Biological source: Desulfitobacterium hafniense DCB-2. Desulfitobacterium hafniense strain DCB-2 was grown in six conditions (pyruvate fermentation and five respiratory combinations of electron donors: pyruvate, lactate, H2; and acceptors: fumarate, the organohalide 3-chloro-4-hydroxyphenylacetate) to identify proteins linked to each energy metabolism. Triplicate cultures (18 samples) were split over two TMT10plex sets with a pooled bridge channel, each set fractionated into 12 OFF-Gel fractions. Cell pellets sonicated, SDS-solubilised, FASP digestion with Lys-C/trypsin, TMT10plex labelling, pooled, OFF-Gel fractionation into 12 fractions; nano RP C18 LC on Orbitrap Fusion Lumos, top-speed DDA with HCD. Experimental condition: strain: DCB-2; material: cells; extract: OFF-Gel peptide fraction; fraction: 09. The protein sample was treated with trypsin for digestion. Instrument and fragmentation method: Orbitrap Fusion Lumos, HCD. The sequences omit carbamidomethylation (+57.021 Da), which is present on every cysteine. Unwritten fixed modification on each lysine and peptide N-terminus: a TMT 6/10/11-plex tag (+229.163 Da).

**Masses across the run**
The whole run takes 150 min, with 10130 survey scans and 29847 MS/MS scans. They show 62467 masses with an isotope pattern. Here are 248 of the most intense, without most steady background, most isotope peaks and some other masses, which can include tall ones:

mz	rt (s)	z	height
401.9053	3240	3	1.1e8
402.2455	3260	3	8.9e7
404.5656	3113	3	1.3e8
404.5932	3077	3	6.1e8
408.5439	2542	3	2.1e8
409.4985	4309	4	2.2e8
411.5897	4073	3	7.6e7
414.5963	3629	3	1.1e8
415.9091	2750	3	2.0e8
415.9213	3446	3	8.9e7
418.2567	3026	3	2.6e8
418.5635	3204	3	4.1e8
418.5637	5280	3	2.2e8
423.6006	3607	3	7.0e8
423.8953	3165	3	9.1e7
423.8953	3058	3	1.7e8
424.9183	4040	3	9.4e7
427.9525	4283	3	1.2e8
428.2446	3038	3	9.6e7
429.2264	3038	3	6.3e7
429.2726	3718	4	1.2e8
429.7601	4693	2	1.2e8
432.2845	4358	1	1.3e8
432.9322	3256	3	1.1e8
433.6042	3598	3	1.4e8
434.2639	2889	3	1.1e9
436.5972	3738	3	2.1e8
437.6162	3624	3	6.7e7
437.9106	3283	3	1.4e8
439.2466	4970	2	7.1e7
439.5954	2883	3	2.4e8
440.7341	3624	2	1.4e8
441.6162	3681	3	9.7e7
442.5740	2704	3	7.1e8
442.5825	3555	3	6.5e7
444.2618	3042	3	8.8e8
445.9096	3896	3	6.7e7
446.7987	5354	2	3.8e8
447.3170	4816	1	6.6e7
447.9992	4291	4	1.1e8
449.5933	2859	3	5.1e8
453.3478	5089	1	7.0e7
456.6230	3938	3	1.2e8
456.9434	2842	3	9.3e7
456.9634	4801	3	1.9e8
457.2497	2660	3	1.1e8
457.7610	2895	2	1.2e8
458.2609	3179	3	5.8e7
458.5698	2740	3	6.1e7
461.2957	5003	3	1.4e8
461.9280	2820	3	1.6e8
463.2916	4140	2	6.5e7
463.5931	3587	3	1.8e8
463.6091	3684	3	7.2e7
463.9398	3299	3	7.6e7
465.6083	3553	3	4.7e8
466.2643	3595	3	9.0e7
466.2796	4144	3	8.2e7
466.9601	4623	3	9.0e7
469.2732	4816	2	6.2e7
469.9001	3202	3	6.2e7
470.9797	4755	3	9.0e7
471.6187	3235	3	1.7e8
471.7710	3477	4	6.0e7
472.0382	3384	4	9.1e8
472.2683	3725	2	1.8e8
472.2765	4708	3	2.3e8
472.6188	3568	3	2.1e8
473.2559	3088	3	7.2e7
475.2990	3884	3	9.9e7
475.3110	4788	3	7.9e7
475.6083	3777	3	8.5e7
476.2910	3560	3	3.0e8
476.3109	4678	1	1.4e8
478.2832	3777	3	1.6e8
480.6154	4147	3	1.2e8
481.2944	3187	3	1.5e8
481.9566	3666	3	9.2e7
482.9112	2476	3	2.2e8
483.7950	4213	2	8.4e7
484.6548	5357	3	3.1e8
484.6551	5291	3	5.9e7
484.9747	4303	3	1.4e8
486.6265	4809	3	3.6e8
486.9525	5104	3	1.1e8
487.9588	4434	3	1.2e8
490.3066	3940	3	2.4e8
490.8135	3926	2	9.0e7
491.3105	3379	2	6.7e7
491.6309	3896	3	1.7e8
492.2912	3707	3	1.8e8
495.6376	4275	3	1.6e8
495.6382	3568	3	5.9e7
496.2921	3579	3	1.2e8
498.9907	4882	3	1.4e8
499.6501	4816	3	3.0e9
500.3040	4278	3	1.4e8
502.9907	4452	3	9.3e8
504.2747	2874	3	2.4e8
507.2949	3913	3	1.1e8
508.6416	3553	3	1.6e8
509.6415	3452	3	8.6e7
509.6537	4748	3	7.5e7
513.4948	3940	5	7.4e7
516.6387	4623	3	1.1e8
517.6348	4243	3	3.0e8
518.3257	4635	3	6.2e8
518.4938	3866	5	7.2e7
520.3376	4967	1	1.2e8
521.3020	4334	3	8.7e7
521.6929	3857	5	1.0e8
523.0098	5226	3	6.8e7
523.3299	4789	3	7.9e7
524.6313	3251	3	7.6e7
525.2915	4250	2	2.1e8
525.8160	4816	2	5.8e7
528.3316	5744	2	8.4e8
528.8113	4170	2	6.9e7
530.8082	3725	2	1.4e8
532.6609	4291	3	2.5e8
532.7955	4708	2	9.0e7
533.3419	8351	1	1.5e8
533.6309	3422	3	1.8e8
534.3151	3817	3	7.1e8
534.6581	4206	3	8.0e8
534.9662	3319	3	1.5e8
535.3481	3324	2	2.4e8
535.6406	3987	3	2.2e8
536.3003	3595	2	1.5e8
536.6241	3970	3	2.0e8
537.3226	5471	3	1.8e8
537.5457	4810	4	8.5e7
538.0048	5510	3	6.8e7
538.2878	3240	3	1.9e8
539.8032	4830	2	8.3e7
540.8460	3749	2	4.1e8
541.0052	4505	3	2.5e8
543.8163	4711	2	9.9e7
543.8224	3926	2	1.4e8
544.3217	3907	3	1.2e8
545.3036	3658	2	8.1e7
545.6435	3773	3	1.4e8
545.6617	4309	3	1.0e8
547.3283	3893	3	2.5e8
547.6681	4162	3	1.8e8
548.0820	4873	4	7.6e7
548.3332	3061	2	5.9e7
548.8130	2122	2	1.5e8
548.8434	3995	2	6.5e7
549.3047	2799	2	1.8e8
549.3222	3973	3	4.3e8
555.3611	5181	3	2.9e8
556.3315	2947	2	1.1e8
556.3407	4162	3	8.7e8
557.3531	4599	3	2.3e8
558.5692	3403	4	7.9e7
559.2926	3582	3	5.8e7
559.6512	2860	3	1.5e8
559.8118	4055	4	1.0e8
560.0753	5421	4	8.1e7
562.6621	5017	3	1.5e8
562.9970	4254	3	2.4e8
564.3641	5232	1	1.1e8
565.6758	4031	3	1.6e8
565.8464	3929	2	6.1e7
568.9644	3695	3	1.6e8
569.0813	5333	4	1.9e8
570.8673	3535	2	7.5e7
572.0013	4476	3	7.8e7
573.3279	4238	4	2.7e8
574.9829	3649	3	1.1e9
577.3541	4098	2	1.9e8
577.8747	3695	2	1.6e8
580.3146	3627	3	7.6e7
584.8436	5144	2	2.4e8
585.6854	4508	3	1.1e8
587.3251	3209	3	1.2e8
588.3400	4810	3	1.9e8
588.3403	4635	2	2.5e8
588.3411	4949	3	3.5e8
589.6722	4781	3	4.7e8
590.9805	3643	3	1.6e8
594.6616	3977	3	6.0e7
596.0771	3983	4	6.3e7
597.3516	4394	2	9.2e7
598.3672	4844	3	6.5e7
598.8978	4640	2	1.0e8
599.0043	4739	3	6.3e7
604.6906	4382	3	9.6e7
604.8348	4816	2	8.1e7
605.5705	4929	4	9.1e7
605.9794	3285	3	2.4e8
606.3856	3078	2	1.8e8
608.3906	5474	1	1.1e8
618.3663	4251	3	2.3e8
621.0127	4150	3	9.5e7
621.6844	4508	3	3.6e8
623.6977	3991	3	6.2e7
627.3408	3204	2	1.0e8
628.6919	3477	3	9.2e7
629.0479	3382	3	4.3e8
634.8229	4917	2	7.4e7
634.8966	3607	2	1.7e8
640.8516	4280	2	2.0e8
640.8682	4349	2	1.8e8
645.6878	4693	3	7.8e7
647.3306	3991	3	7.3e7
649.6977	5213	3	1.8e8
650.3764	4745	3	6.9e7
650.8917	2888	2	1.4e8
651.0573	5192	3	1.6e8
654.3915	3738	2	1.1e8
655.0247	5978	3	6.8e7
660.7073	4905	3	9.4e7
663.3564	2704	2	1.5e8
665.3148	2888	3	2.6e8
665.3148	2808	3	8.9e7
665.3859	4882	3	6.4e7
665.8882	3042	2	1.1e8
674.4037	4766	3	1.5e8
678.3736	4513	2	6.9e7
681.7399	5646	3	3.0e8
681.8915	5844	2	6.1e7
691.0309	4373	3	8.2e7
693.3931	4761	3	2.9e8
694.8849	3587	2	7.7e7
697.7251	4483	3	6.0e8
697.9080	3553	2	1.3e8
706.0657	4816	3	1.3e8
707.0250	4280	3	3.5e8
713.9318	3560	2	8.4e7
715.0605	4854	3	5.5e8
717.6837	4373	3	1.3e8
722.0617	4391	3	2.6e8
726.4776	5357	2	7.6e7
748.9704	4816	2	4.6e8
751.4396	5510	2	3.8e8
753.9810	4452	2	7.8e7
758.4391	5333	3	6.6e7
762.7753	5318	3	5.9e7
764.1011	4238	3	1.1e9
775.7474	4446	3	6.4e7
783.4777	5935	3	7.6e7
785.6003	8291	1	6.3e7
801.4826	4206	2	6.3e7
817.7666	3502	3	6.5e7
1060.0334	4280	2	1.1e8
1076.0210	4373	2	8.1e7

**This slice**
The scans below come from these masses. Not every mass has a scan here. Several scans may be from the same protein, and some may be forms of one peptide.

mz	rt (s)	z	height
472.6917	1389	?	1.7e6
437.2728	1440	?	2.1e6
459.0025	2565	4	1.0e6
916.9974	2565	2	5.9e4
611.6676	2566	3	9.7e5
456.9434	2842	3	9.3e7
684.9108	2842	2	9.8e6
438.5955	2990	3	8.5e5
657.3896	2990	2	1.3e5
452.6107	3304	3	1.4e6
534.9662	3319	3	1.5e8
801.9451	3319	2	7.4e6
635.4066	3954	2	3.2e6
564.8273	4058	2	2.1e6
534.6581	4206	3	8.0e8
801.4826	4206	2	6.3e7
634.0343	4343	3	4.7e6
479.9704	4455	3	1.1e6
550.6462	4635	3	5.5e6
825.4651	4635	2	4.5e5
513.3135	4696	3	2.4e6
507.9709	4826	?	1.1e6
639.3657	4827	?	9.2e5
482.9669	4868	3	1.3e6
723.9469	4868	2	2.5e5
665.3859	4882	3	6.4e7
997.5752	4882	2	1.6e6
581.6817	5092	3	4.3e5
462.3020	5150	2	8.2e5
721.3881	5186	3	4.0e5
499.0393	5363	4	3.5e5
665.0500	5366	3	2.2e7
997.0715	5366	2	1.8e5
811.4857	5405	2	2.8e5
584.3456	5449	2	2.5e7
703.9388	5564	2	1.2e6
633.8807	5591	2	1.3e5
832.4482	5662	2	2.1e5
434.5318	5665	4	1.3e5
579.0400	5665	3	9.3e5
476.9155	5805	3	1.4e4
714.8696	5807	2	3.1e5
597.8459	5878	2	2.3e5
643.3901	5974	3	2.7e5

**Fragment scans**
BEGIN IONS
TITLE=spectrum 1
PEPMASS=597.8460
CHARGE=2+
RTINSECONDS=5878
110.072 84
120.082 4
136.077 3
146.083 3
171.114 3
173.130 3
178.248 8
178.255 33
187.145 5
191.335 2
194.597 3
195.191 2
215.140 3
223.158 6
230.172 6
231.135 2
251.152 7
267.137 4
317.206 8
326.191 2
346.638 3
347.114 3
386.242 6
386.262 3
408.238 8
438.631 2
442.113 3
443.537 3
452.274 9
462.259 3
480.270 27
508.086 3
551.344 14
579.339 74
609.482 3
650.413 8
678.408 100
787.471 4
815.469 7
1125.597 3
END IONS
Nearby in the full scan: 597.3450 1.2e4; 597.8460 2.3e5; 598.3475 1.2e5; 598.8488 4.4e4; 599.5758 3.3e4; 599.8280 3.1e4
Fragment matches: 267.137 y2, 317.206 b1, 480.270 b2, 579.339 b3, 678.408 b4, 815.469 b5, 408.238 b5^2+, 462.259 b2-18, 452.274 a2, 551.344 a3, 650.413 a4, 787.471 a5, 187.145 LT-28 internal, 215.140 LT internal, 223.158 HL-28 internal, 251.152 HL internal, 110.072 H immonium, 120.082 F immonium, 136.077 Y immonium, 230.172 whole tag
Candidates, best first:
1. SYVVHLTF | 98%
Protein: Multifunctional fusion protein (secD, B8FQU8)

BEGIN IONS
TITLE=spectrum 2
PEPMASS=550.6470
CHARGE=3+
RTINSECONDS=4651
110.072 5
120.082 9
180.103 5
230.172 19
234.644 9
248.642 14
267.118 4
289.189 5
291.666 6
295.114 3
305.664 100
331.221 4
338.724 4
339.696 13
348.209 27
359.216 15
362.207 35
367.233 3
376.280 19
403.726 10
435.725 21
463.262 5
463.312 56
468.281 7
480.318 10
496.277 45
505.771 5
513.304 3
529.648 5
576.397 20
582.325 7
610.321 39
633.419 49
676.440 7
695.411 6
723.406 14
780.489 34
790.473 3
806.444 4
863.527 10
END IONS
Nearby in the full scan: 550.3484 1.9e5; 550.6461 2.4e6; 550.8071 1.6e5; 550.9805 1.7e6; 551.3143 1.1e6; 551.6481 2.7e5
Fragment matches: 376.280 y1, 463.312 y2, 576.397 y3, 633.419 y4, 780.489 y5, 359.216 b1, 496.277 b2, 248.642 b2^2+, 610.321 b3, 305.664 b3^2+, 723.406 b4, 362.207 b4^2+, 435.725 b5^2+, 863.527 y6-64, 806.444 b5-64, 331.221 a1, 468.281 a2, 582.325 a3, 695.411 a4, 267.118 M[Oxidation]F-28 internal, 295.114 M[Oxidation]F internal, 110.072 H immonium, 120.082 F immonium, 230.172 whole tag
Candidates, best first:
1. EHNLM[Oxidation]FGLSK | 99%
Protein: DUF4264 domain-containing protein (Dhaf_2979, B8FYS9)

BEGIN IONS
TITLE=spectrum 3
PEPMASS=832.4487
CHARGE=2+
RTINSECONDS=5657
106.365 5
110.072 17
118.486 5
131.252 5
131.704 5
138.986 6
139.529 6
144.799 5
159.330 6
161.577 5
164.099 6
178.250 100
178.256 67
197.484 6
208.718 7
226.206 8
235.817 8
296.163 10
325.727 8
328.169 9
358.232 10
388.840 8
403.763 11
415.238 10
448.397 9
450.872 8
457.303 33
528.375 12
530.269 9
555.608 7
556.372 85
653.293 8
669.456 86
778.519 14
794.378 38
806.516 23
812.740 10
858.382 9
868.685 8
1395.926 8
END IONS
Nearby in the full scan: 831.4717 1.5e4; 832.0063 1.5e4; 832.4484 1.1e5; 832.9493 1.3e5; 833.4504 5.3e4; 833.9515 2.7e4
Fragment matches: 858.382 y7, 358.232 b2, 457.303 b3, 556.372 b4, 669.456 b5, 806.516 b6, 403.763 b6^2+, 794.378 y7-64, 528.375 a4, 778.519 a6, 296.163 PPT internal, 530.269 PPTFS internal, 110.072 H immonium
Candidates, best first:
1. GAVVIHPPTFSM[Oxidation]Y | 50%
2. none of these | 50%
Protein: Histidinol-phosphate aminotransferase (hisC, B8FP20), if the peptide is right

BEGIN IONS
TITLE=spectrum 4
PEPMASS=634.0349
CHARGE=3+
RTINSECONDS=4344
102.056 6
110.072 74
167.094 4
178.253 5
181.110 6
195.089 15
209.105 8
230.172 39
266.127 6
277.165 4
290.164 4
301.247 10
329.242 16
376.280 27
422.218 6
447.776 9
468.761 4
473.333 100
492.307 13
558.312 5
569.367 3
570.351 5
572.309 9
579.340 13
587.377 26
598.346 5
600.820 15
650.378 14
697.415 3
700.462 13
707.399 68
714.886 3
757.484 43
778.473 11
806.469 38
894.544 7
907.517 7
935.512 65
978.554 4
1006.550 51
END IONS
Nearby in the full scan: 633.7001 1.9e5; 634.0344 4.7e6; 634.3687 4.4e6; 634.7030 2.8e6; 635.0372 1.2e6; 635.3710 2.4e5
Fragment matches: 376.280 y1, 473.333 y2, 587.377 y3, 700.462 y4, 757.484 y5, 894.544 y6, 447.776 y6^2+, 329.242 b1, 492.307 b2, 579.340 b3, 650.378 b4, 707.399 b5, 806.469 b6, 935.512 b7, 1006.550 b8, 572.309 b9^2+, 600.820 b10^2+, 569.367 y3-18, 570.351 y3-17, 301.247 a1, 778.473 a6, 907.517 a7, 978.554 a8, 167.094 HG-28 internal, 181.110 AH-28 internal, 195.089 HG internal, 209.105 AH internal, 266.127 AHG internal, 422.218 HGLN internal, 102.056 E immonium, 110.072 H immonium, 230.172 whole tag
Candidates, best first:
1. VYSAGVEAHGLNPK | 99%
Protein: Arsenate reductase (arsC, B8G153)

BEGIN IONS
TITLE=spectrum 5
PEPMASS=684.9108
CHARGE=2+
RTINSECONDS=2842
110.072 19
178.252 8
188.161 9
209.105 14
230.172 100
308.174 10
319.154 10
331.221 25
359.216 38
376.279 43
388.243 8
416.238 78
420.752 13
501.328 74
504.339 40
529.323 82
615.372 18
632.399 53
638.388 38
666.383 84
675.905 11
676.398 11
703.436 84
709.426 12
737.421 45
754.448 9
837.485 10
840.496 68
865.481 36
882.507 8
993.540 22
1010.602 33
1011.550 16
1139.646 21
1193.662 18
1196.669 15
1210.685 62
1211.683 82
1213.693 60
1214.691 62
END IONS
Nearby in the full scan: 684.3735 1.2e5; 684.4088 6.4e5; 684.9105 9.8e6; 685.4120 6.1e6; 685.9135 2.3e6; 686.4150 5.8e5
Fragment matches: 376.279 y1, 504.339 y2, 632.399 y3, 703.436 y4, 840.496 y5, 420.752 y5^2+, 1010.602 y7, 359.216 b1, 416.238 b2, 529.323 b3, 666.383 b4, 737.421 b5, 865.481 b6, 993.540 b7, 615.372 y3-17, 331.221 a1, 388.243 a2, 501.328 a3, 638.388 a4, 709.426 a5, 837.485 a6, 675.905 p-18^2+, 676.398 p-17^2+, 209.105 HA internal, 308.174 GIH internal, 110.072 H immonium, 230.172 whole tag
Candidates, best first:
1. EGIHAQQK | 99%
Protein: Alpha-S1-casein (CSN1S1, P02662, Bos taurus), a common contaminant

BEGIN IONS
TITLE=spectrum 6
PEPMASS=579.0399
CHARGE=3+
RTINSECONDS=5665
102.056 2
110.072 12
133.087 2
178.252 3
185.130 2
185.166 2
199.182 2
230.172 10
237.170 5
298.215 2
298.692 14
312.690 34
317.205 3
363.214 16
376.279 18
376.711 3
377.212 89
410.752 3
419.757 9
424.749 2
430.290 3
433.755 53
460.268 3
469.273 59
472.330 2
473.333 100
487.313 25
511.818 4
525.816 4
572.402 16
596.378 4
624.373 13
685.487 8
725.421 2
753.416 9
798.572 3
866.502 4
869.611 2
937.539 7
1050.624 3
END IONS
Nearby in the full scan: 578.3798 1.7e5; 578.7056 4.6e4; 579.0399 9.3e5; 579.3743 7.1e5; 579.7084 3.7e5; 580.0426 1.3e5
Fragment matches: 376.279 y1, 473.333 y2, 237.170 y2^2+, 572.402 y3, 685.487 y4, 798.572 y5, 869.611 y6, 317.205 b1, 430.290 b2, 487.313 b3, 624.373 b4, 312.690 b4^2+, 753.416 b5, 377.212 b5^2+, 866.502 b6, 433.755 b6^2+, 937.539 b7, 469.273 b7^2+, 1050.624 b8, 525.816 b8^2+, 424.749 b6-18^2+, 460.268 b7-18^2+, 596.378 a4, 725.421 a5, 185.130 LA internal, 298.215 LAI internal, 102.056 E immonium, 110.072 H immonium, 230.172 whole tag
Candidates, best first:
1. SIGHELAIIVPK | 99%
Protein: Pentapeptide repeat protein (Dhaf_4656, B8FXQ2)

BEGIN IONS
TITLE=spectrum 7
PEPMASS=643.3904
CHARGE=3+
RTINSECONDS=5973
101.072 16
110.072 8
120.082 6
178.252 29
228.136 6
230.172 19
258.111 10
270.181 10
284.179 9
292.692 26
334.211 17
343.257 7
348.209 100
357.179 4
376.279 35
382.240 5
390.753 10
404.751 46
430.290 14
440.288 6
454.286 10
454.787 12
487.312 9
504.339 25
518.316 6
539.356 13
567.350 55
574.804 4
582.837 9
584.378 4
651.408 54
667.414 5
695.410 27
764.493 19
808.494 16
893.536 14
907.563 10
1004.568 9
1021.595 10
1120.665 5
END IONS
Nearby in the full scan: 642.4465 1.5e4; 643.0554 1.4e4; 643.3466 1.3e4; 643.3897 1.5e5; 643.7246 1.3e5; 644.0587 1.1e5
Fragment matches: 376.279 y1, 504.339 y2, 651.408 y3, 764.493 y4, 893.536 y5, 1021.595 y6, 1120.665 y7, 343.257 b1, 430.290 b2, 567.350 b3, 284.179 b3^2+, 695.410 b4, 348.209 b4^2+, 808.494 b5, 404.751 b5^2+, 907.563 b6, 454.286 b6^2+, 518.316 b7^2+, 582.837 b8^2+, 487.312 y2-17, 1004.568 y6-17, 539.356 a3, 667.414 a4, 228.136 VQ internal, 258.111 QE internal, 357.179 VQE internal, 101.072 Q immonium, 110.072 H immonium, 120.082 F immonium, 230.172 whole tag
Candidates, best first:
1. LSHQLVQEIFQK | 99%
Protein: Hydrogenase expression/formation protein HypE (Dhaf_3633, B8FQW3)

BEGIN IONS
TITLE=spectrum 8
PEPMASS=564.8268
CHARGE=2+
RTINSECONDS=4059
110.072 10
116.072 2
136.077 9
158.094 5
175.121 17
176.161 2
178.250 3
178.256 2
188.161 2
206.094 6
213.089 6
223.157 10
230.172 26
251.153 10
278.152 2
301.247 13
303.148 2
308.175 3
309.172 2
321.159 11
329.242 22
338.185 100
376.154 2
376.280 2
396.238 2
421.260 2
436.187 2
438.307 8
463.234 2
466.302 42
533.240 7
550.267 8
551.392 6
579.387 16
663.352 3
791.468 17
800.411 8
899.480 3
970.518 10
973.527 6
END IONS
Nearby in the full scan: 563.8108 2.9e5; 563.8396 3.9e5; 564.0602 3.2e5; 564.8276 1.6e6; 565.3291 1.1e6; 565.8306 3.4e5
Fragment matches: 175.121 y1, 338.185 y2, 550.267 y4, 663.352 y5, 800.411 y6, 329.242 b1, 466.302 b2, 579.387 b3, 791.468 b5, 396.238 b5^2+, 158.094 y1-17, 321.159 y2-17, 436.187 y3-17, 533.240 y4-17, 301.247 a1, 438.307 a2, 551.392 a3, 213.089 PD internal, 223.157 HI-28 internal, 251.153 HI internal, 376.154 PDY internal, 463.234 HIPD internal, 110.072 H immonium, 136.077 Y immonium, 230.172 whole tag
Candidates, best first:
1. VHIPDYR | 80%
2. none of these | 20%
Protein: Carbon monoxide dehydrogenase (Dhaf_0882, B8FX59), if the peptide is right

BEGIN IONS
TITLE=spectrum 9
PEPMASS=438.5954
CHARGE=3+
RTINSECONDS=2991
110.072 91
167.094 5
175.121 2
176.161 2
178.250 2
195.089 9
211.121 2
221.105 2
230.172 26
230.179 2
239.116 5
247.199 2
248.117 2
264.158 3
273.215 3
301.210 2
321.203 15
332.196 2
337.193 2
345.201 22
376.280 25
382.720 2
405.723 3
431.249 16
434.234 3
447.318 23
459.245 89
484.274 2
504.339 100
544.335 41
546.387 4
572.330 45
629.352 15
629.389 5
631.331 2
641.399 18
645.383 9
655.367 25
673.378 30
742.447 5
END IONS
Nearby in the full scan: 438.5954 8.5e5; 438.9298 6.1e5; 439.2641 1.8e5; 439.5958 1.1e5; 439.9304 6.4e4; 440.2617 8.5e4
Fragment matches: 376.280 y1, 447.318 y2, 504.339 y3, 641.399 y4, 321.203 y4^2+, 742.447 y5, 345.201 b1, 459.245 b2, 572.330 b3, 673.378 b4, 405.723 b5^2+, 434.234 b6^2+, 655.367 b4-18, 431.249 a2, 544.335 a3, 645.383 a4, 167.094 HG-28 internal, 195.089 HG internal, 211.121 TH-28 internal, 221.105 TH-18 internal, 239.116 TH internal, 110.072 H immonium, 230.172 whole tag
Candidates, best first:
1. DNITHGAK | 99%
Protein: histidine kinase (Dhaf_2158, B8FS54)

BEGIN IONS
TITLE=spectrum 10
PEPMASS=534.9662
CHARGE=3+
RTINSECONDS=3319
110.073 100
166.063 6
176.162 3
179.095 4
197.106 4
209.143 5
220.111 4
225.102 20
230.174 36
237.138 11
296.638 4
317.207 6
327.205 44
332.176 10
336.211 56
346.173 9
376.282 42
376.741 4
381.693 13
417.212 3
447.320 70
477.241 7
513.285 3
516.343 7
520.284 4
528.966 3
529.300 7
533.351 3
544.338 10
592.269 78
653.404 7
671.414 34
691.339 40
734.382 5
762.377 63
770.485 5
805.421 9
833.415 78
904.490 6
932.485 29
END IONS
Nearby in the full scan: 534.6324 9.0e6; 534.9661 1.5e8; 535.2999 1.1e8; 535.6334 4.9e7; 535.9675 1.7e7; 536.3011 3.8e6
Fragment matches: 376.282 y1, 447.320 y2, 671.414 y4, 336.211 y4^2+, 770.485 y5, 317.207 b1, 477.241 b2, 592.269 b3, 691.339 b4, 762.377 b5, 833.415 b6, 932.485 b7, 516.343 y3-18, 653.404 y4-18, 327.205 y4-18^2+, 376.741 y5-18^2+, 734.382 a5, 805.421 a6, 904.490 a7, 528.966 p-18^3+, 197.106 HS-28 internal, 209.143 VH-28 internal, 225.102 HS internal, 237.138 VH internal, 110.073 H immonium, 230.174 whole tag
Candidates, best first:
1. SCDVAAVHSAK | 99%
Protein: LIM zinc-binding domain-containing protein (Dhaf_2541, B8FUF4)

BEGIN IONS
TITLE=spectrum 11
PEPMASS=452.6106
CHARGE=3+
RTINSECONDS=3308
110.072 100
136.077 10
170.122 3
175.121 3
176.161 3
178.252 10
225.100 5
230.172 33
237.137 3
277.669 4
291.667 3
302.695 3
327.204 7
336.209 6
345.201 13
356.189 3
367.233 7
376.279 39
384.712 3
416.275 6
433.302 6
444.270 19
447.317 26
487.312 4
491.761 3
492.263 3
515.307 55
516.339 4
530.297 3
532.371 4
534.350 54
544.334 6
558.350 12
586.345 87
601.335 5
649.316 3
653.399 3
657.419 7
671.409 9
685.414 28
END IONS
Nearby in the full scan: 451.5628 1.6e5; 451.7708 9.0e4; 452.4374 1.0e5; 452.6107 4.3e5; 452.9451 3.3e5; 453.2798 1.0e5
Relative to scan 10, this peptide measures about 247.07 Da lighter. The peaks in common include that scan's y1, y2, y4 and y4^2+. Shifted by that mass: that scan's b3 to 345.201 (b1 here), b4 to 444.270 (b2 here), b5 to 515.307 (b3 here), b6 to 586.345 (b4 here), b7 to 685.414 (b5 here).
Fragment matches: 376.279 y1, 447.317 y2, 534.350 y3, 671.409 y4, 336.209 y4^2+, 345.201 b1, 444.270 b2, 515.307 b3, 586.345 b4, 685.414 b5, 516.339 y3-18, 653.399 y4-18, 327.204 y4-18^2+, 416.275 a2, 487.312 a3, 558.350 a4, 657.419 a5, 225.100 HS internal, 237.137 VH internal, 110.072 H immonium, 230.172 whole tag
Candidates, best first:
1. DVAAVHSAK | 99%
Protein: LIM zinc-binding domain-containing protein (Dhaf_2541, B8FUF4)

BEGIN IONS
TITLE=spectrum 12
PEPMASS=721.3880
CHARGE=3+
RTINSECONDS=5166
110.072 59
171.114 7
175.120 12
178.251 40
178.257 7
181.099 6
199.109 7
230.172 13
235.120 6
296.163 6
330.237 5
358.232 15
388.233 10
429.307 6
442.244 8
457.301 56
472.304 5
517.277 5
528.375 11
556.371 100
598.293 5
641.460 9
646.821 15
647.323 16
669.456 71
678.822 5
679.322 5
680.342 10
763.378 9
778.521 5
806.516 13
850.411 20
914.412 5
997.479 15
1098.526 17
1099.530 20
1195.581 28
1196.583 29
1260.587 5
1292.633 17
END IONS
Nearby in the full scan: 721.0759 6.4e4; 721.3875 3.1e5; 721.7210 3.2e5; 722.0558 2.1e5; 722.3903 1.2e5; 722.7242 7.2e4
Fragment matches: 175.120 y1, 388.233 y4, 517.277 y5, 680.342 y6, 914.412 y8, 678.822 y12^2+, 358.232 b2, 457.301 b3, 556.371 b4, 669.456 b5, 806.516 b6, 763.378 y7-64, 850.411 y8-64, 997.479 y9-64, 1098.526 y10-64, 1195.581 y11-64, 1292.633 y12-64, 646.821 y12-64^2+, 330.237 a2, 429.307 a3, 528.375 a4, 641.460 a5, 778.521 a6, 171.114 AV internal, 181.099 PT-18 internal, 199.109 PT internal, 235.120 HP internal, 296.163 PPT internal, 110.072 H immonium, 230.172 whole tag, 647.323 y12-64^2+ M+1, 679.322 y12^2+ M+1, 1099.530 y10-64 M+1, 1196.583 y11-64 M+1
Candidates, best first:
1. GAVVIHPPTFSM[Oxidation]YEAAAR | 99%
Protein: Histidinol-phosphate aminotransferase (hisC, B8FP20)

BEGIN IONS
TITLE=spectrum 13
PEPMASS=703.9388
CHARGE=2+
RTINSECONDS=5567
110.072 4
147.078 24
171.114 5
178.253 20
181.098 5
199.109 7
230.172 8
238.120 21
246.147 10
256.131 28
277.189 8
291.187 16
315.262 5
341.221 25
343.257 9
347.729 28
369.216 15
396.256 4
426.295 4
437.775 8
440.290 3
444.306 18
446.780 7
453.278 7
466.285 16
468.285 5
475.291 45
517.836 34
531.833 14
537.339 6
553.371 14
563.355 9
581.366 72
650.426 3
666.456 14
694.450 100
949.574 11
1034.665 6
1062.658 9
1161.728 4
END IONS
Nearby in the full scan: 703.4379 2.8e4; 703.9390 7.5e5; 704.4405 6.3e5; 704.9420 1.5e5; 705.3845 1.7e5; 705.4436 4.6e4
Fragment matches: 147.078 y1, 246.147 y2, 343.257 b1, 444.306 b2, 581.366 b3, 694.450 b4, 396.256 b5^2+, 446.780 b6^2+, 949.574 b7, 475.291 b7^2+, 1062.658 b8, 531.833 b8^2+, 1161.728 b9, 440.290 y4-18, 426.295 b2-18, 563.355 b3-18, 437.775 b6-18^2+, 466.285 b7-18^2+, 315.262 a1, 553.371 a3, 666.456 a4, 1034.665 a8, 171.114 GI internal, 181.098 PT-18 internal, 199.109 PT internal, 238.120 PTG-18 internal, 256.131 PTG internal, 369.216 LPTG internal, 468.285 PTGIV internal, 110.072 H immonium, 230.172 whole tag
Candidates, best first:
1. ITHLPTGIVVQ | 99%
Protein: Peptide chain release factor 2 (prfB, B8FYY9)

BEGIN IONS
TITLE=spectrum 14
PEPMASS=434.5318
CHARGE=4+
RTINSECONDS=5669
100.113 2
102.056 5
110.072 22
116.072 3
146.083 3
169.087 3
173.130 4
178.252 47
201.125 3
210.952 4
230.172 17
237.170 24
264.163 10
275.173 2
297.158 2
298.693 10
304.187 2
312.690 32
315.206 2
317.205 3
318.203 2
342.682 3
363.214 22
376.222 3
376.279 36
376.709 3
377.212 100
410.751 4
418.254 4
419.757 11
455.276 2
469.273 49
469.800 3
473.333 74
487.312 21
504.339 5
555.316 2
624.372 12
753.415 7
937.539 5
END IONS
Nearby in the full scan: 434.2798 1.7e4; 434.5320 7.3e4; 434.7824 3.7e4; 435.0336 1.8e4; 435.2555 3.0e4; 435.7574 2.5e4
Same neutral mass as scan 6, in a different charge state and at about the same time. Recurring here: that scan's b4^2+, b5, b5^2+, b7, b7^2+, y1, y2 and y2^2+.
Fragment matches: 376.279 y1, 473.333 y2, 237.170 y2^2+, 317.205 b1, 487.312 b3, 624.372 b4, 312.690 b4^2+, 753.415 b5, 377.212 b5^2+, 937.539 b7, 469.273 b7^2+, 102.056 E immonium, 110.072 H immonium, 230.172 whole tag
Candidates, best first:
1. SIGHELAIIVPK | 99%
Protein: Pentapeptide repeat protein (Dhaf_4656, B8FXQ2)

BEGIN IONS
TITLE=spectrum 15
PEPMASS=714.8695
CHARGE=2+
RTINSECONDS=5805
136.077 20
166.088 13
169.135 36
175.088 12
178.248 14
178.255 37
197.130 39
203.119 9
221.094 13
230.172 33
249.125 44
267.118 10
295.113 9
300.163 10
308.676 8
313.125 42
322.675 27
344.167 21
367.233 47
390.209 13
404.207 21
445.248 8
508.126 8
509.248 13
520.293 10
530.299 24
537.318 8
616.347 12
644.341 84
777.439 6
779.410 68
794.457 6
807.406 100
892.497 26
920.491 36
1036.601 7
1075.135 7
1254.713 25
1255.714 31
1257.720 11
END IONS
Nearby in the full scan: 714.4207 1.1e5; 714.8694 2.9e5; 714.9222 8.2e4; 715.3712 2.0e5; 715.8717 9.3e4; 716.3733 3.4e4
Fragment matches: 166.088 y1, 313.125 y2, 509.248 y4, 367.233 b1, 530.299 b2, 644.341 b3, 807.406 b4, 404.207 b4^2+, 920.491 b5, 249.125 y2-64, 295.113 y2-18, 445.248 y4-64, 616.347 a3, 779.410 a4, 892.497 a5, 169.135 PV-28 internal, 197.130 PV internal, 344.167 PVM[Oxidation] internal, 136.077 Y immonium, 230.172 whole tag
Candidates, best first:
1. HYNYIPVM[Oxidation]F | 99%
Protein: Pentapeptide repeat protein (Dhaf_4656, B8FXQ2)

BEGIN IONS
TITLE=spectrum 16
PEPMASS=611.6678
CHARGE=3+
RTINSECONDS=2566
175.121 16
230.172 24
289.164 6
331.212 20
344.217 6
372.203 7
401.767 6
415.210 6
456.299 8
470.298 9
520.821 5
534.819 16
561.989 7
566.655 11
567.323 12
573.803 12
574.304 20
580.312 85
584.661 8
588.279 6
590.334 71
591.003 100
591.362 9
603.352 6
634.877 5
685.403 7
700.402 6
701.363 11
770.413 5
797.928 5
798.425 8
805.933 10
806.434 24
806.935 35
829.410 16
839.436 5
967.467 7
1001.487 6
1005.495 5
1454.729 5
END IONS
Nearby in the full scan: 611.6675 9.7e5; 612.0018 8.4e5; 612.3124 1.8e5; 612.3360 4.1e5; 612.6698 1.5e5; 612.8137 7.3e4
Fragment matches: 175.121 y1, 289.164 y2, 344.217 b1, 401.767 b3^2+, 470.298 b4^2+, 534.819 b5^2+, 591.362 b6^2+, 634.877 b7^2+, 372.203 y3-64, 588.279 y5-64, 701.363 y6-64, 967.467 y8-64, 590.334 p-64^3+, 230.172 whole tag
Candidates, best first:
1. NTKHEISEM[Oxidation]NR | 90%
Protein: Keratin, type II cytoskeletal 5 (KRT5, P13647, Homo sapiens) (or a close relative), a common contaminant

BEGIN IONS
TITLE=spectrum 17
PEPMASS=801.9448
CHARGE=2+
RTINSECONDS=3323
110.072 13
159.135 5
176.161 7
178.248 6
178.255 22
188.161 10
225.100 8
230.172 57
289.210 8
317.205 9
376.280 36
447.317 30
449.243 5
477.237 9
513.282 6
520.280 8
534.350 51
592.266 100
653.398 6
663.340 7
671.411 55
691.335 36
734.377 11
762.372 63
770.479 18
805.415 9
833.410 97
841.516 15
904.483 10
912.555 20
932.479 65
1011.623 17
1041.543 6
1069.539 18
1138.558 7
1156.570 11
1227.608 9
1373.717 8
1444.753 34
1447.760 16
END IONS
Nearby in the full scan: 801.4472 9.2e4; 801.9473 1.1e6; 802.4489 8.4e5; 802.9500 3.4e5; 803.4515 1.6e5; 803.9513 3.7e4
The same neutral mass as scan 10, in a different charge state and at about the same time. Recurring here: scan 10's b4, b5, b6, b7, y1, y2, y4 and y5.
Fragment matches: 376.280 y1, 447.317 y2, 534.350 y3, 671.411 y4, 770.479 y5, 841.516 y6, 912.555 y7, 1011.623 y8, 317.205 b1, 477.237 b2, 592.266 b3, 691.335 b4, 762.372 b5, 833.410 b6, 932.479 b7, 1069.539 b8, 1156.570 b9, 1227.608 b10, 653.398 y4-18, 1138.558 b9-18, 289.210 a1, 449.243 a2, 663.340 a4, 734.377 a5, 805.415 a6, 904.483 a7, 1041.543 a8, 225.100 HS internal, 110.072 H immonium, 230.172 whole tag
Candidates, best first:
1. SCDVAAVHSAK | 99%
Protein: LIM zinc-binding domain-containing protein (Dhaf_2541, B8FUF4)

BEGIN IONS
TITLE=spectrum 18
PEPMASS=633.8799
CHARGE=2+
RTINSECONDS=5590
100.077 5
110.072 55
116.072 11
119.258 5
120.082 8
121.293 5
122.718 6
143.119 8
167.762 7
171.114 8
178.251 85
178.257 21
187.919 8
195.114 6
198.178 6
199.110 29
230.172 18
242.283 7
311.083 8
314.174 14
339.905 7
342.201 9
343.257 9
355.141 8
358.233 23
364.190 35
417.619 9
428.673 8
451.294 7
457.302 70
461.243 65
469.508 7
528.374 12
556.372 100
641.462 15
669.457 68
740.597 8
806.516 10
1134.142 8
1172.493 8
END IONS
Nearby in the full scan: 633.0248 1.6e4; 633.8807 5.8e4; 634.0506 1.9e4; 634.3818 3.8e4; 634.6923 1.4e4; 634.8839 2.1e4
Compared with scan 12, this peptide measures about 895.40 Da lighter. Recurring here: scan 12's b2, b3, b4, b5 and b6.
Fragment matches: 364.190 y3, 461.243 y4, 358.233 b2, 457.302 b3, 556.372 b4, 669.457 b5, 806.516 b6, 528.374 a4, 641.462 a5, 143.119 AV-28 internal, 171.114 AV internal, 195.114 PP internal, 199.110 PT internal, 110.072 H immonium, 120.082 F immonium, 230.172 whole tag
Candidates, best first:
1. GAVVIHPPTF | 99%
Protein: Histidinol-phosphate aminotransferase (hisC, B8FP20)

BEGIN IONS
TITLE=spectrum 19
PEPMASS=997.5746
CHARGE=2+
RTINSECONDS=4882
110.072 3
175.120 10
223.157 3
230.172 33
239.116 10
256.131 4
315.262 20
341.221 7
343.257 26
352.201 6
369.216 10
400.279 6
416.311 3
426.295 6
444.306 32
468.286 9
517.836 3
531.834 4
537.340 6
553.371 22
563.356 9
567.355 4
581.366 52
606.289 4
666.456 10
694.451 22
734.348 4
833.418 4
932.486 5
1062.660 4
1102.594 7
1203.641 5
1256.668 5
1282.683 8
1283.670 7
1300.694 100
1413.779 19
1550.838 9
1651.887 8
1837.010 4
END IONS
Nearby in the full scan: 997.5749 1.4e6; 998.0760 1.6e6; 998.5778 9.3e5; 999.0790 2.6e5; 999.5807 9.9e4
Relative to scan 13, the neutral mass is about 587.27 Da heavier. Shared peaks include that scan's b1, b2, b3, b4, b8 and b8^2+. Shifted by that mass: scan 13's y1 to 734.348 (y6 here), y2 to 833.418 (y7 here).
Fragment matches: 175.120 y1, 606.289 y5, 734.348 y6, 833.418 y7, 932.486 y8, 1102.594 y10, 1203.641 y11, 1300.694 y12, 1413.779 y13, 1550.838 y14, 1651.887 y15, 343.257 b1, 444.306 b2, 581.366 b3, 694.451 b4, 1062.660 b8, 531.834 b8^2+, 1282.683 y12-18, 1283.670 y12-17, 426.295 b2-18, 563.356 b3-18, 315.262 a1, 416.311 a2, 553.371 a3, 666.456 a4, 239.116 TH internal, 256.131 PTG internal, 352.201 THL internal, 369.216 LPTG internal, 468.286 PTGIV internal, 567.355 PTGIVV internal, 110.072 H immonium, 230.172 whole tag
Candidates, best first:
1. ITHLPTGIVVQSQSER | 99%
Protein: Peptide chain release factor 2 (prfB, B8FYY9)

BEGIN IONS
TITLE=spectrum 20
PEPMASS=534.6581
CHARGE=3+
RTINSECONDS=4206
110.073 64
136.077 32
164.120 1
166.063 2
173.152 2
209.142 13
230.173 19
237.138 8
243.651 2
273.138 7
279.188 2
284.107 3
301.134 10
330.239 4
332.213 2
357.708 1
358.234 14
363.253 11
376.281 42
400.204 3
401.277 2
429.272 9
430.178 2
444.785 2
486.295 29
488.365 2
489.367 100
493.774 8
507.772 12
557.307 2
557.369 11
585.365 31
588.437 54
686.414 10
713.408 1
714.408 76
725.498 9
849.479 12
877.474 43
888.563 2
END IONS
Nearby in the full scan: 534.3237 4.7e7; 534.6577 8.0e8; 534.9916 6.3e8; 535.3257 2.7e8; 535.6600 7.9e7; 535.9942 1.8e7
Fragment matches: 376.281 y1, 489.367 y2, 588.437 y3, 725.498 y4, 363.253 y4^2+, 888.563 y5, 444.785 y5^2+, 358.234 b1, 429.272 b2, 486.295 b3, 585.365 b4, 714.408 b5, 877.474 b6, 507.772 b7^2+, 557.307 b8^2+, 330.239 a1, 401.277 a2, 557.369 a4, 686.414 a5, 849.479 a6, 209.142 HV-28 internal, 237.138 HV internal, 273.138 YH-28 internal, 301.134 YH internal, 400.204 YHV internal, 430.178 EYH internal, 110.073 H immonium, 136.077 Y immonium, 230.173 whole tag
Candidates, best first:
1. QAGVEYHVLK | 99%
Protein: Large ribosomal subunit protein uL10 (rplJ, B8G1V2)

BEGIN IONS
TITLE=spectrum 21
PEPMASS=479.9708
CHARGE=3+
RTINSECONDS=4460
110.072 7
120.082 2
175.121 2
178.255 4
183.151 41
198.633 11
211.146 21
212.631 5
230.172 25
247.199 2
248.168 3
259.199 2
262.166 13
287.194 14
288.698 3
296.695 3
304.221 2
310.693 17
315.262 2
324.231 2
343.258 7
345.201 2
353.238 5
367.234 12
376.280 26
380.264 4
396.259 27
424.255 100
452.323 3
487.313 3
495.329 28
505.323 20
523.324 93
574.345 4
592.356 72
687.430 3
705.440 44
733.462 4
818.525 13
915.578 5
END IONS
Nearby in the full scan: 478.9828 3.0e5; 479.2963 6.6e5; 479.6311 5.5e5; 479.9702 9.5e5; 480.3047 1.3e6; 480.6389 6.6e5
Fragment matches: 376.280 y1, 505.323 y2, 592.356 y3, 705.440 y4, 818.525 y5, 915.578 y6, 287.194 b1, 424.255 b2, 212.631 b2^2+, 523.324 b3, 262.166 b3^2+, 310.693 b4^2+, 733.462 b5, 367.234 b5^2+, 487.313 y2-18, 574.345 y3-18, 687.430 y4-18, 259.199 a1, 396.259 a2, 495.329 a3, 183.151 PL-28 internal, 211.146 PL internal, 324.231 PLL internal, 110.072 H immonium, 230.172 whole tag
Candidates, best first:
1. GHVPLLSEK | 99%
Protein: Carbon monoxide dehydrogenase (Dhaf_0882, B8FX59)

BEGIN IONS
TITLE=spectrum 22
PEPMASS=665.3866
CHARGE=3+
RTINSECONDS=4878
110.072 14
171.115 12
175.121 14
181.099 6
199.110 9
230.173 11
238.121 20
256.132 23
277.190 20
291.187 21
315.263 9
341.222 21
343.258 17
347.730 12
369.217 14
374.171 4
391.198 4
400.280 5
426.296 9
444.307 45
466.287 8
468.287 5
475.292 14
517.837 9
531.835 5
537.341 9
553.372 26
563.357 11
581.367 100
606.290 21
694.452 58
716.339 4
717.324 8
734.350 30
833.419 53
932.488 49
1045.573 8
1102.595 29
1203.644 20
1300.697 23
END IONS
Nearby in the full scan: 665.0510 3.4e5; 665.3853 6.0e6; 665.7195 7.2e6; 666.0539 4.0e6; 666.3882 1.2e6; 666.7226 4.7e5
Same neutral mass as scan 19, at another charge and at about the same time. Recurring here: scan 19's y1, y5, y6, y7, y8, y10, y11 and y12.
Fragment matches: 175.121 y1, 391.198 y3, 606.290 y5, 734.350 y6, 833.419 y7, 932.488 y8, 1045.573 y9, 1102.595 y10, 1203.644 y11, 1300.697 y12, 343.258 b1, 444.307 b2, 581.367 b3, 291.187 b3^2+, 694.452 b4, 347.730 b4^2+, 475.292 b7^2+, 531.835 b8^2+, 374.171 y3-17, 716.339 y6-18, 717.324 y6-17, 426.296 b2-18, 563.357 b3-18, 466.287 b7-18^2+, 315.263 a1, 553.372 a3, 171.115 GI internal, 181.099 PT-18 internal, 199.110 PT internal, 238.121 PTG-18 internal, 256.132 PTG internal, 369.217 LPTG internal, 468.287 PTGIV internal, 110.072 H immonium, 230.173 whole tag
Candidates, best first:
1. ITHLPTGIVVQSQSER | 99%
Protein: Peptide chain release factor 2 (prfB, B8FYY9)

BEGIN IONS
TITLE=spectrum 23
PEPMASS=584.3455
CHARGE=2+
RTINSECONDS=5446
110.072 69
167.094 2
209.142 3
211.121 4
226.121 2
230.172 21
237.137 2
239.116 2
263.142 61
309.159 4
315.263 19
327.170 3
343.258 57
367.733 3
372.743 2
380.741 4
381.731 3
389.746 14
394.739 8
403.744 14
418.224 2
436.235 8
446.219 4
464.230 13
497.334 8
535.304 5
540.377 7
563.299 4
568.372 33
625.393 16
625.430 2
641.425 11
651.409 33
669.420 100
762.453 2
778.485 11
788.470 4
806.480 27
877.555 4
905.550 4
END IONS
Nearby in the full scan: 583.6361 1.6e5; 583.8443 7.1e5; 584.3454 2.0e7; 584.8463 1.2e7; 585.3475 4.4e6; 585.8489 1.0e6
Fragment matches: 263.142 y2, 343.258 b1, 497.334 b3, 568.372 b4, 669.420 b5, 806.480 b6, 403.744 b6^2+, 905.550 b7, 651.409 b5-18, 788.470 b6-18, 394.739 b6-18^2+, 315.263 a1, 540.377 a4, 641.425 a5, 778.485 a6, 877.555 a7, 209.142 HV-28 internal, 211.121 TH-28 internal, 226.121 PGA internal, 237.137 HV internal, 239.116 TH internal, 327.170 PGAT internal, 464.230 PGATH internal, 563.299 PGATHV internal, 110.072 H immonium, 230.172 whole tag
Candidates, best first:
1. IPGATHVPF | 99%
Protein: Carbon monoxide dehydrogenase (Dhaf_0882, B8FX59)

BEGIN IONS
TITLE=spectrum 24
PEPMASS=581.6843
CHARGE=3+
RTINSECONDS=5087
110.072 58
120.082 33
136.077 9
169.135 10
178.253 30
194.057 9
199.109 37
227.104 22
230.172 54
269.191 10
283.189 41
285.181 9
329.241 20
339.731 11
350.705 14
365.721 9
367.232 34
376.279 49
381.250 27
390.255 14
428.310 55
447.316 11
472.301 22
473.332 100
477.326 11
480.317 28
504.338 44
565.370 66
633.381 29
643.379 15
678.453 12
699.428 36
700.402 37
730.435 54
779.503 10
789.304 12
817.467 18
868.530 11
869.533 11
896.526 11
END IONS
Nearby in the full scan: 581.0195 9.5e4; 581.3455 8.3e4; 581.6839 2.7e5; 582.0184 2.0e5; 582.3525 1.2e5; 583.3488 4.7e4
Fragment matches: 376.279 y1, 447.316 y2, 504.338 y3, 633.381 y4, 730.435 y5, 365.721 y5^2+, 817.467 y6, 329.241 b1, 428.310 b2, 565.370 b3, 283.189 b3^2+, 678.453 b4, 339.731 b4^2+, 779.503 b5, 390.255 b5^2+, 381.250 b5-18^2+, 199.109 PE-28 internal, 227.104 PE internal, 110.072 H immonium, 120.082 F immonium, 230.172 whole tag
Candidates, best first:
1. VVHLTFSPEGAK | 99%
Protein: Multifunctional fusion protein (secD, B8FQU8)

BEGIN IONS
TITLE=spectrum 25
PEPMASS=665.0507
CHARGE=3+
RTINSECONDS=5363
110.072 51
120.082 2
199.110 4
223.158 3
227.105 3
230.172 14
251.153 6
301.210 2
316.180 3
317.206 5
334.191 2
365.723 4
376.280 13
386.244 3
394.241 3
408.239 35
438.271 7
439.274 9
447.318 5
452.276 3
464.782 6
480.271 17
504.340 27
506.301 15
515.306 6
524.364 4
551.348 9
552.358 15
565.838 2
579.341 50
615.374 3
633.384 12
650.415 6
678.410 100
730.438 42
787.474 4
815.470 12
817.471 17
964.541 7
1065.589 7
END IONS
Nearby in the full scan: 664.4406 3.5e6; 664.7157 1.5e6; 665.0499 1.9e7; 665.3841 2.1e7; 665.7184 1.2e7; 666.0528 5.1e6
Relative to scan 24, this peptide measures about 250.10 Da heavier. The peaks in common include scan 24's y1, y2, y3, y4, y5, y5^2+ and y6. Shifted by that mass, divided by the ion's charge: scan 24's b1 to 579.341 (b3 here), b2 to 678.410 (b4 here), b3 to 815.470 (b5 here), b3^2+ to 408.239 (b5^2+ here), b4^2+ to 464.782 (b6^2+ here).
Fragment matches: 376.280 y1, 447.318 y2, 504.340 y3, 633.384 y4, 730.438 y5, 365.723 y5^2+, 817.471 y6, 964.541 y7, 1065.589 y8, 317.206 b1, 480.271 b2, 579.341 b3, 678.410 b4, 815.470 b5, 408.239 b5^2+, 464.782 b6^2+, 515.306 b7^2+, 615.374 y4-18, 506.301 b7-18^2+, 452.276 a2, 551.348 a3, 650.415 a4, 787.474 a5, 199.110 PE-28 internal, 223.158 HL-28 internal, 227.105 PE internal, 251.153 HL internal, 110.072 H immonium, 120.082 F immonium, 230.172 whole tag
Candidates, best first:
1. SYVVHLTFSPEGAK | 99%
Protein: Multifunctional fusion protein (secD, B8FQU8)

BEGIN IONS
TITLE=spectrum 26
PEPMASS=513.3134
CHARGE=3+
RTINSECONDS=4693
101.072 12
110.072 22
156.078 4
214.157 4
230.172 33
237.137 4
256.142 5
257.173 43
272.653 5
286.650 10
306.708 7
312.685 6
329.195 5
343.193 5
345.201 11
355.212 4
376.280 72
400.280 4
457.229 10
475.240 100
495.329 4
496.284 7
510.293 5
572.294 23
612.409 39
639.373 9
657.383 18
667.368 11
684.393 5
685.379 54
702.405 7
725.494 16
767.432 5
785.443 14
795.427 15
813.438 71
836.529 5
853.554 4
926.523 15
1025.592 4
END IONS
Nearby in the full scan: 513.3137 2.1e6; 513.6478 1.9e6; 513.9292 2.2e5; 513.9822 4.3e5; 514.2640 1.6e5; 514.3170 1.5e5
Fragment matches: no ion series assigned
Candidates, best first: none found

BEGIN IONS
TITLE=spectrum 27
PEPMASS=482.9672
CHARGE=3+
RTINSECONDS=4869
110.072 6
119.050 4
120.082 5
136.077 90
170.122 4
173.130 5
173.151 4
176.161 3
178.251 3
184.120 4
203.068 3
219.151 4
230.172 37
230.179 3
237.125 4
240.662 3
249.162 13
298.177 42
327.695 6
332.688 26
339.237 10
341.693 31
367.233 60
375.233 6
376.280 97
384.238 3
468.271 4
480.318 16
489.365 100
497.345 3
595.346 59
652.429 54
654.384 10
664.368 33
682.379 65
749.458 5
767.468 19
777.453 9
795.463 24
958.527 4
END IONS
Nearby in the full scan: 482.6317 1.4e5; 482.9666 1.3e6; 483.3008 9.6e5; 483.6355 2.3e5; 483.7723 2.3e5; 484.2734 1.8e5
Fragment matches: 376.280 y1, 489.365 y2, 652.429 y3, 367.233 b1, 184.120 b1^2+, 480.318 b2, 240.662 b2^2+, 595.346 b3, 298.177 b3^2+, 682.379 b4, 341.693 b4^2+, 795.463 b5, 958.527 b6, 664.368 b4-18, 332.688 b4-18^2+, 777.453 b5-18, 339.237 a1, 654.384 a4, 767.468 a5, 203.068 DS internal, 110.072 H immonium, 136.077 Y immonium, 230.172 whole tag
Candidates, best first:
1. HLDSLYLK | 99%
Protein: Polyketide cyclase / dehydrase and lipid transport (Dhaf_2935, B8FYN5)

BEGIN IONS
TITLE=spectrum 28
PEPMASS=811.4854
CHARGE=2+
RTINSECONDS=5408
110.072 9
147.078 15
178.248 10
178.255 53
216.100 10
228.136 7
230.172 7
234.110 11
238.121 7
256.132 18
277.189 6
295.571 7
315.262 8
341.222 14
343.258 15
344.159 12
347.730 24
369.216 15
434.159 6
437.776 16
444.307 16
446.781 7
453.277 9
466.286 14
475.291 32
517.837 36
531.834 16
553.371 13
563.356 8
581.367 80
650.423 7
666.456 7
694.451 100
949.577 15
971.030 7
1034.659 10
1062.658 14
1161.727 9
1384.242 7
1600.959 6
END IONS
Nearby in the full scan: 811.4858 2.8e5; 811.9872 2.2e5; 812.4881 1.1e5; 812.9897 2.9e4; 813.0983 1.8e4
Relative to scan 13, this peptide measures about 215.09 Da heavier. Shared peaks include that scan's b4, b6^2+, b7, b7^2+, b8, b8^2+, b9 and y1.
Fragment matches: 147.078 y1, 234.110 y2, 343.258 b1, 444.307 b2, 581.367 b3, 694.451 b4, 446.781 b6^2+, 949.577 b7, 475.291 b7^2+, 1062.658 b8, 531.834 b8^2+, 1161.727 b9, 216.100 y2-18, 344.159 y3-18, 563.356 b3-18, 437.776 b6-18^2+, 466.286 b7-18^2+, 315.262 a1, 553.371 a3, 666.456 a4, 1034.659 a8, 228.136 VQ internal, 238.121 PTG-18 internal, 256.132 PTG internal, 369.216 LPTG internal, 110.072 H immonium, 230.172 whole tag
Candidates, best first:
1. ITHLPTGIVVQSQ | 99%
Protein: Peptide chain release factor 2 (prfB, B8FYY9)

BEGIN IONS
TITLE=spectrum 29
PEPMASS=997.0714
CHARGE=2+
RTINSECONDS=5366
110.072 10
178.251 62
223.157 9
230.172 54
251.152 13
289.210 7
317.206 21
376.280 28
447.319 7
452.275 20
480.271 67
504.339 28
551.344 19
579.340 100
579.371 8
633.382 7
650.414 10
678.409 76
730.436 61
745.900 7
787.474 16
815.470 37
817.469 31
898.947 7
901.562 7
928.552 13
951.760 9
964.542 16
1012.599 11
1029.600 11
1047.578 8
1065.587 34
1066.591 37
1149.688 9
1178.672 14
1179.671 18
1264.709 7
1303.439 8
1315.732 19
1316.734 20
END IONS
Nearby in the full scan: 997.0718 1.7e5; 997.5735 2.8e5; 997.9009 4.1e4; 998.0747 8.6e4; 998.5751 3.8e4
Same neutral mass as scan 25, at another charge and at about the same time. Recurring here: scan 25's y1, y2, y3, y4, y5, y6, y7 and y8.
Fragment matches: 376.280 y1, 447.319 y2, 504.339 y3, 633.382 y4, 730.436 y5, 817.469 y6, 964.542 y7, 1065.587 y8, 1178.672 y9, 1315.732 y10, 317.206 b1, 480.271 b2, 579.340 b3, 678.409 b4, 815.470 b5, 928.552 b6, 1029.600 b7, 1047.578 y8-18, 289.210 a1, 452.275 a2, 551.344 a3, 650.414 a4, 787.474 a5, 223.157 HL-28 internal, 251.152 HL internal, 110.072 H immonium, 230.172 whole tag, 1066.591 y8 M+1, 1179.671 y9 M+1, 1316.734 y10 M+1
Candidates, best first:
1. SYVVHLTFSPEGAK | 99%
Protein: Multifunctional fusion protein (secD, B8FQU8)

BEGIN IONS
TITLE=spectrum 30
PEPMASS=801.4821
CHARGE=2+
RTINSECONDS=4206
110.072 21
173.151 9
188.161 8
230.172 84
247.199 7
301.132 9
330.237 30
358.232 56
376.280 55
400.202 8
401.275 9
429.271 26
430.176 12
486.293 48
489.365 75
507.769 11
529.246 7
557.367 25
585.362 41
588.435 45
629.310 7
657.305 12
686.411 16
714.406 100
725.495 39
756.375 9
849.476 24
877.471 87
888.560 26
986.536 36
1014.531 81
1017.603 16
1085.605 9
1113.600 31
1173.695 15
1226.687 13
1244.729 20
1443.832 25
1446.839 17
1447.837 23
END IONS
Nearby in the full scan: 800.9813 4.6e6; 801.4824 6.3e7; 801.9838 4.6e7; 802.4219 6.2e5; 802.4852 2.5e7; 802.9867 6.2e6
Same neutral mass as scan 20, in a different charge state and at about the same time. Recurring here: that scan's b5, b6, b7^2+, y1, y2, y3, y4 and y5.
Fragment matches: 376.280 y1, 489.365 y2, 588.435 y3, 725.495 y4, 888.560 y5, 1017.603 y6, 1173.695 y8, 1244.729 y9, 358.232 b1, 429.271 b2, 486.293 b3, 585.362 b4, 714.406 b5, 877.471 b6, 1014.531 b7, 507.769 b7^2+, 1113.600 b8, 1226.687 b9, 330.237 a1, 401.275 a2, 557.367 a4, 686.411 a5, 849.476 a6, 986.536 a7, 1085.605 a8, 301.132 YH internal, 400.202 YHV internal, 430.176 EYH internal, 529.246 VEYH internal, 110.072 H immonium, 230.172 whole tag
Candidates, best first:
1. QAGVEYHVLK | 99%
Protein: Large ribosomal subunit protein uL10 (rplJ, B8G1V2)

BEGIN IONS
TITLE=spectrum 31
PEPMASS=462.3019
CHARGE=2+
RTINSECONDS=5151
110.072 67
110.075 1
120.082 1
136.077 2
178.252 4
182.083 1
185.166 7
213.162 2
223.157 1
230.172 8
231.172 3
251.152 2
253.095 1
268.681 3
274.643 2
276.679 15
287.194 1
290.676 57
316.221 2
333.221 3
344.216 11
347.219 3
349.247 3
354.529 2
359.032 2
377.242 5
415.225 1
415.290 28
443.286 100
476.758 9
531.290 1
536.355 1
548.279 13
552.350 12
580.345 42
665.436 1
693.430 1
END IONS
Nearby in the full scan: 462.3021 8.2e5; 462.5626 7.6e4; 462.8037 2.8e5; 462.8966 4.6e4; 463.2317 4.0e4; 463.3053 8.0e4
Fragment matches: 231.172 y2, 287.194 b1, 344.216 b2, 443.286 b3, 580.345 b4, 290.676 b4^2+, 693.430 b5, 347.219 b5^2+, 213.162 y2-18, 316.221 a2, 415.290 a3, 552.350 a4, 665.436 a5, 223.157 HL-28 internal, 251.152 HL internal, 110.072 H immonium, 230.172 whole tag
Candidates, best first:
1. GGVHLVL | 85%
2. none of these | 15%
Protein: Multifunctional fusion protein (secD, B8FQU8)

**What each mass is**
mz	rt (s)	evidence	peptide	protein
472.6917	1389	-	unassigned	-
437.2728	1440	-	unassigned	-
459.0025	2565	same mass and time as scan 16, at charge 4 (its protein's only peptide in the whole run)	NTKHEISEM[Oxidation]NR	KRT5 of Homo sapiens (or a close relative), a contaminant (rests on one peptide)
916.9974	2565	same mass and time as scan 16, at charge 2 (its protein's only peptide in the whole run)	NTKHEISEM[Oxidation]NR	KRT5 of Homo sapiens (or a close relative), a contaminant (rests on one peptide)
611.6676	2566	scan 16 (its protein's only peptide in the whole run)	NTKHEISEM[Oxidation]NR	KRT5 of Homo sapiens (or a close relative), a contaminant (rests on one peptide)
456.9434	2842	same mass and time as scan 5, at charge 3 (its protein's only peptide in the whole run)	EGIHAQQK	CSN1S1 of Bos taurus, a contaminant (rests on one peptide)
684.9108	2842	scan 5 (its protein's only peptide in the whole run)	EGIHAQQK	CSN1S1 of Bos taurus, a contaminant (rests on one peptide)
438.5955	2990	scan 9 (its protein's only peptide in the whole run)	DNITHGAK	histidine kinase (B8FS54) (rests on one peptide)
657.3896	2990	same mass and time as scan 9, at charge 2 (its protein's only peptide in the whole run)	DNITHGAK	histidine kinase (B8FS54) (rests on one peptide)
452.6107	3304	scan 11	DVAAVHSAK	LIM zinc-binding domain-containing protein (B8FUF4)
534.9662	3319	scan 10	SCDVAAVHSAK	LIM zinc-binding domain-containing protein (B8FUF4)
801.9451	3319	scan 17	SCDVAAVHSAK	LIM zinc-binding domain-containing protein (B8FUF4)
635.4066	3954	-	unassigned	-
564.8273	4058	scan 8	VHIPDYR (uncertain)	Carbon monoxide dehydrogenase (B8FX59), if the peptide is right
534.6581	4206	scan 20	QAGVEYHVLK	rplJ
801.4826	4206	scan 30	QAGVEYHVLK	rplJ
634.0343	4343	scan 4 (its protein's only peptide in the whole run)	VYSAGVEAHGLNPK	arsC (rests on one peptide)
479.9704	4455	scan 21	GHVPLLSEK	Carbon monoxide dehydrogenase (B8FX59)
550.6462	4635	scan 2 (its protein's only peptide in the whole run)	EHNLM[Oxidation]FGLSK	DUF4264 domain-containing protein (B8FYS9) (rests on one peptide)
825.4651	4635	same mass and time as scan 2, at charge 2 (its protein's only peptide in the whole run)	EHNLM[Oxidation]FGLSK	DUF4264 domain-containing protein (B8FYS9) (rests on one peptide)
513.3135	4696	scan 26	unassigned	-
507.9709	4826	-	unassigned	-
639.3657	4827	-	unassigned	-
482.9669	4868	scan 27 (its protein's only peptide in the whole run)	HLDSLYLK	Polyketide cyclase / dehydrase and lipid transport (B8FYN5) (rests on one peptide)
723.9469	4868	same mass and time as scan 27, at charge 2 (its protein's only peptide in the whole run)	HLDSLYLK	Polyketide cyclase / dehydrase and lipid transport (B8FYN5) (rests on one peptide)
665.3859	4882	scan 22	ITHLPTGIVVQSQSER	prfB
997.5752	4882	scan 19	ITHLPTGIVVQSQSER	prfB
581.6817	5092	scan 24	VVHLTFSPEGAK	secD
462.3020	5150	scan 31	GGVHLVL	secD
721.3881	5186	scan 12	GAVVIHPPTFSM[Oxidation]YEAAAR	hisC
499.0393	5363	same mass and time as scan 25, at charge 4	SYVVHLTFSPEGAK	secD
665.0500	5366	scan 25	SYVVHLTFSPEGAK	secD
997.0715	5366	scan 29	SYVVHLTFSPEGAK	secD
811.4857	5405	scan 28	ITHLPTGIVVQSQ	prfB
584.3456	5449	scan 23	IPGATHVPF	Carbon monoxide dehydrogenase (B8FX59)
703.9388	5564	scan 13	ITHLPTGIVVQ	prfB
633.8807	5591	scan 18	GAVVIHPPTF	hisC
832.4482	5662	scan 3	GAVVIHPPTFSM[Oxidation]Y (uncertain)	hisC, if the peptide is right
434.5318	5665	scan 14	SIGHELAIIVPK	Pentapeptide repeat protein (B8FXQ2)
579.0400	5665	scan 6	SIGHELAIIVPK	Pentapeptide repeat protein (B8FXQ2)
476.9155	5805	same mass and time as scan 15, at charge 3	HYNYIPVM[Oxidation]F	Pentapeptide repeat protein (B8FXQ2)
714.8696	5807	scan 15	HYNYIPVM[Oxidation]F	Pentapeptide repeat protein (B8FXQ2)
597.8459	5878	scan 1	SYVVHLTF	secD
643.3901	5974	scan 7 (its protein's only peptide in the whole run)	LSHQLVQEIFQK	Hydrogenase expression/formation protein HypE (B8FQW3) (rests on one peptide)

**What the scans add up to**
- Scans 1, 24, 25, 29 and 31: 4 peptides of Multifunctional fusion protein (secD, B8FQU8). These scans cover residues 42-48 and 144-157 of its 735 residues.
- Scans 6, 14 and 15: 2 peptides of Pentapeptide repeat protein (Dhaf_4656, B8FXQ2). These scans cover residues 245-253 and 286-297 of its 357 residues.
- Scans 10, 11 and 17: 2 peptides of LIM zinc-binding domain-containing protein (Dhaf_2541, B8FUF4). These scans cover residues 37-47 of its 124 residues.
- Scans 12 and 18: 2 peptides of Histidinol-phosphate aminotransferase (hisC, B8FP20). These scans cover residues 104-121 of its 360 residues. Scan 3 may belong here too.
- Scans 13, 19, 22 and 28: 3 peptides of Peptide chain release factor 2 (prfB, B8FYY9). These scans cover residues 262-277 of its 368 residues.
- Scans 21 and 23: 2 peptides of Carbon monoxide dehydrogenase (Dhaf_0882, B8FX59). These scans cover residues 259-267 and 357-365 of its 635 residues. Scan 8 may belong here too.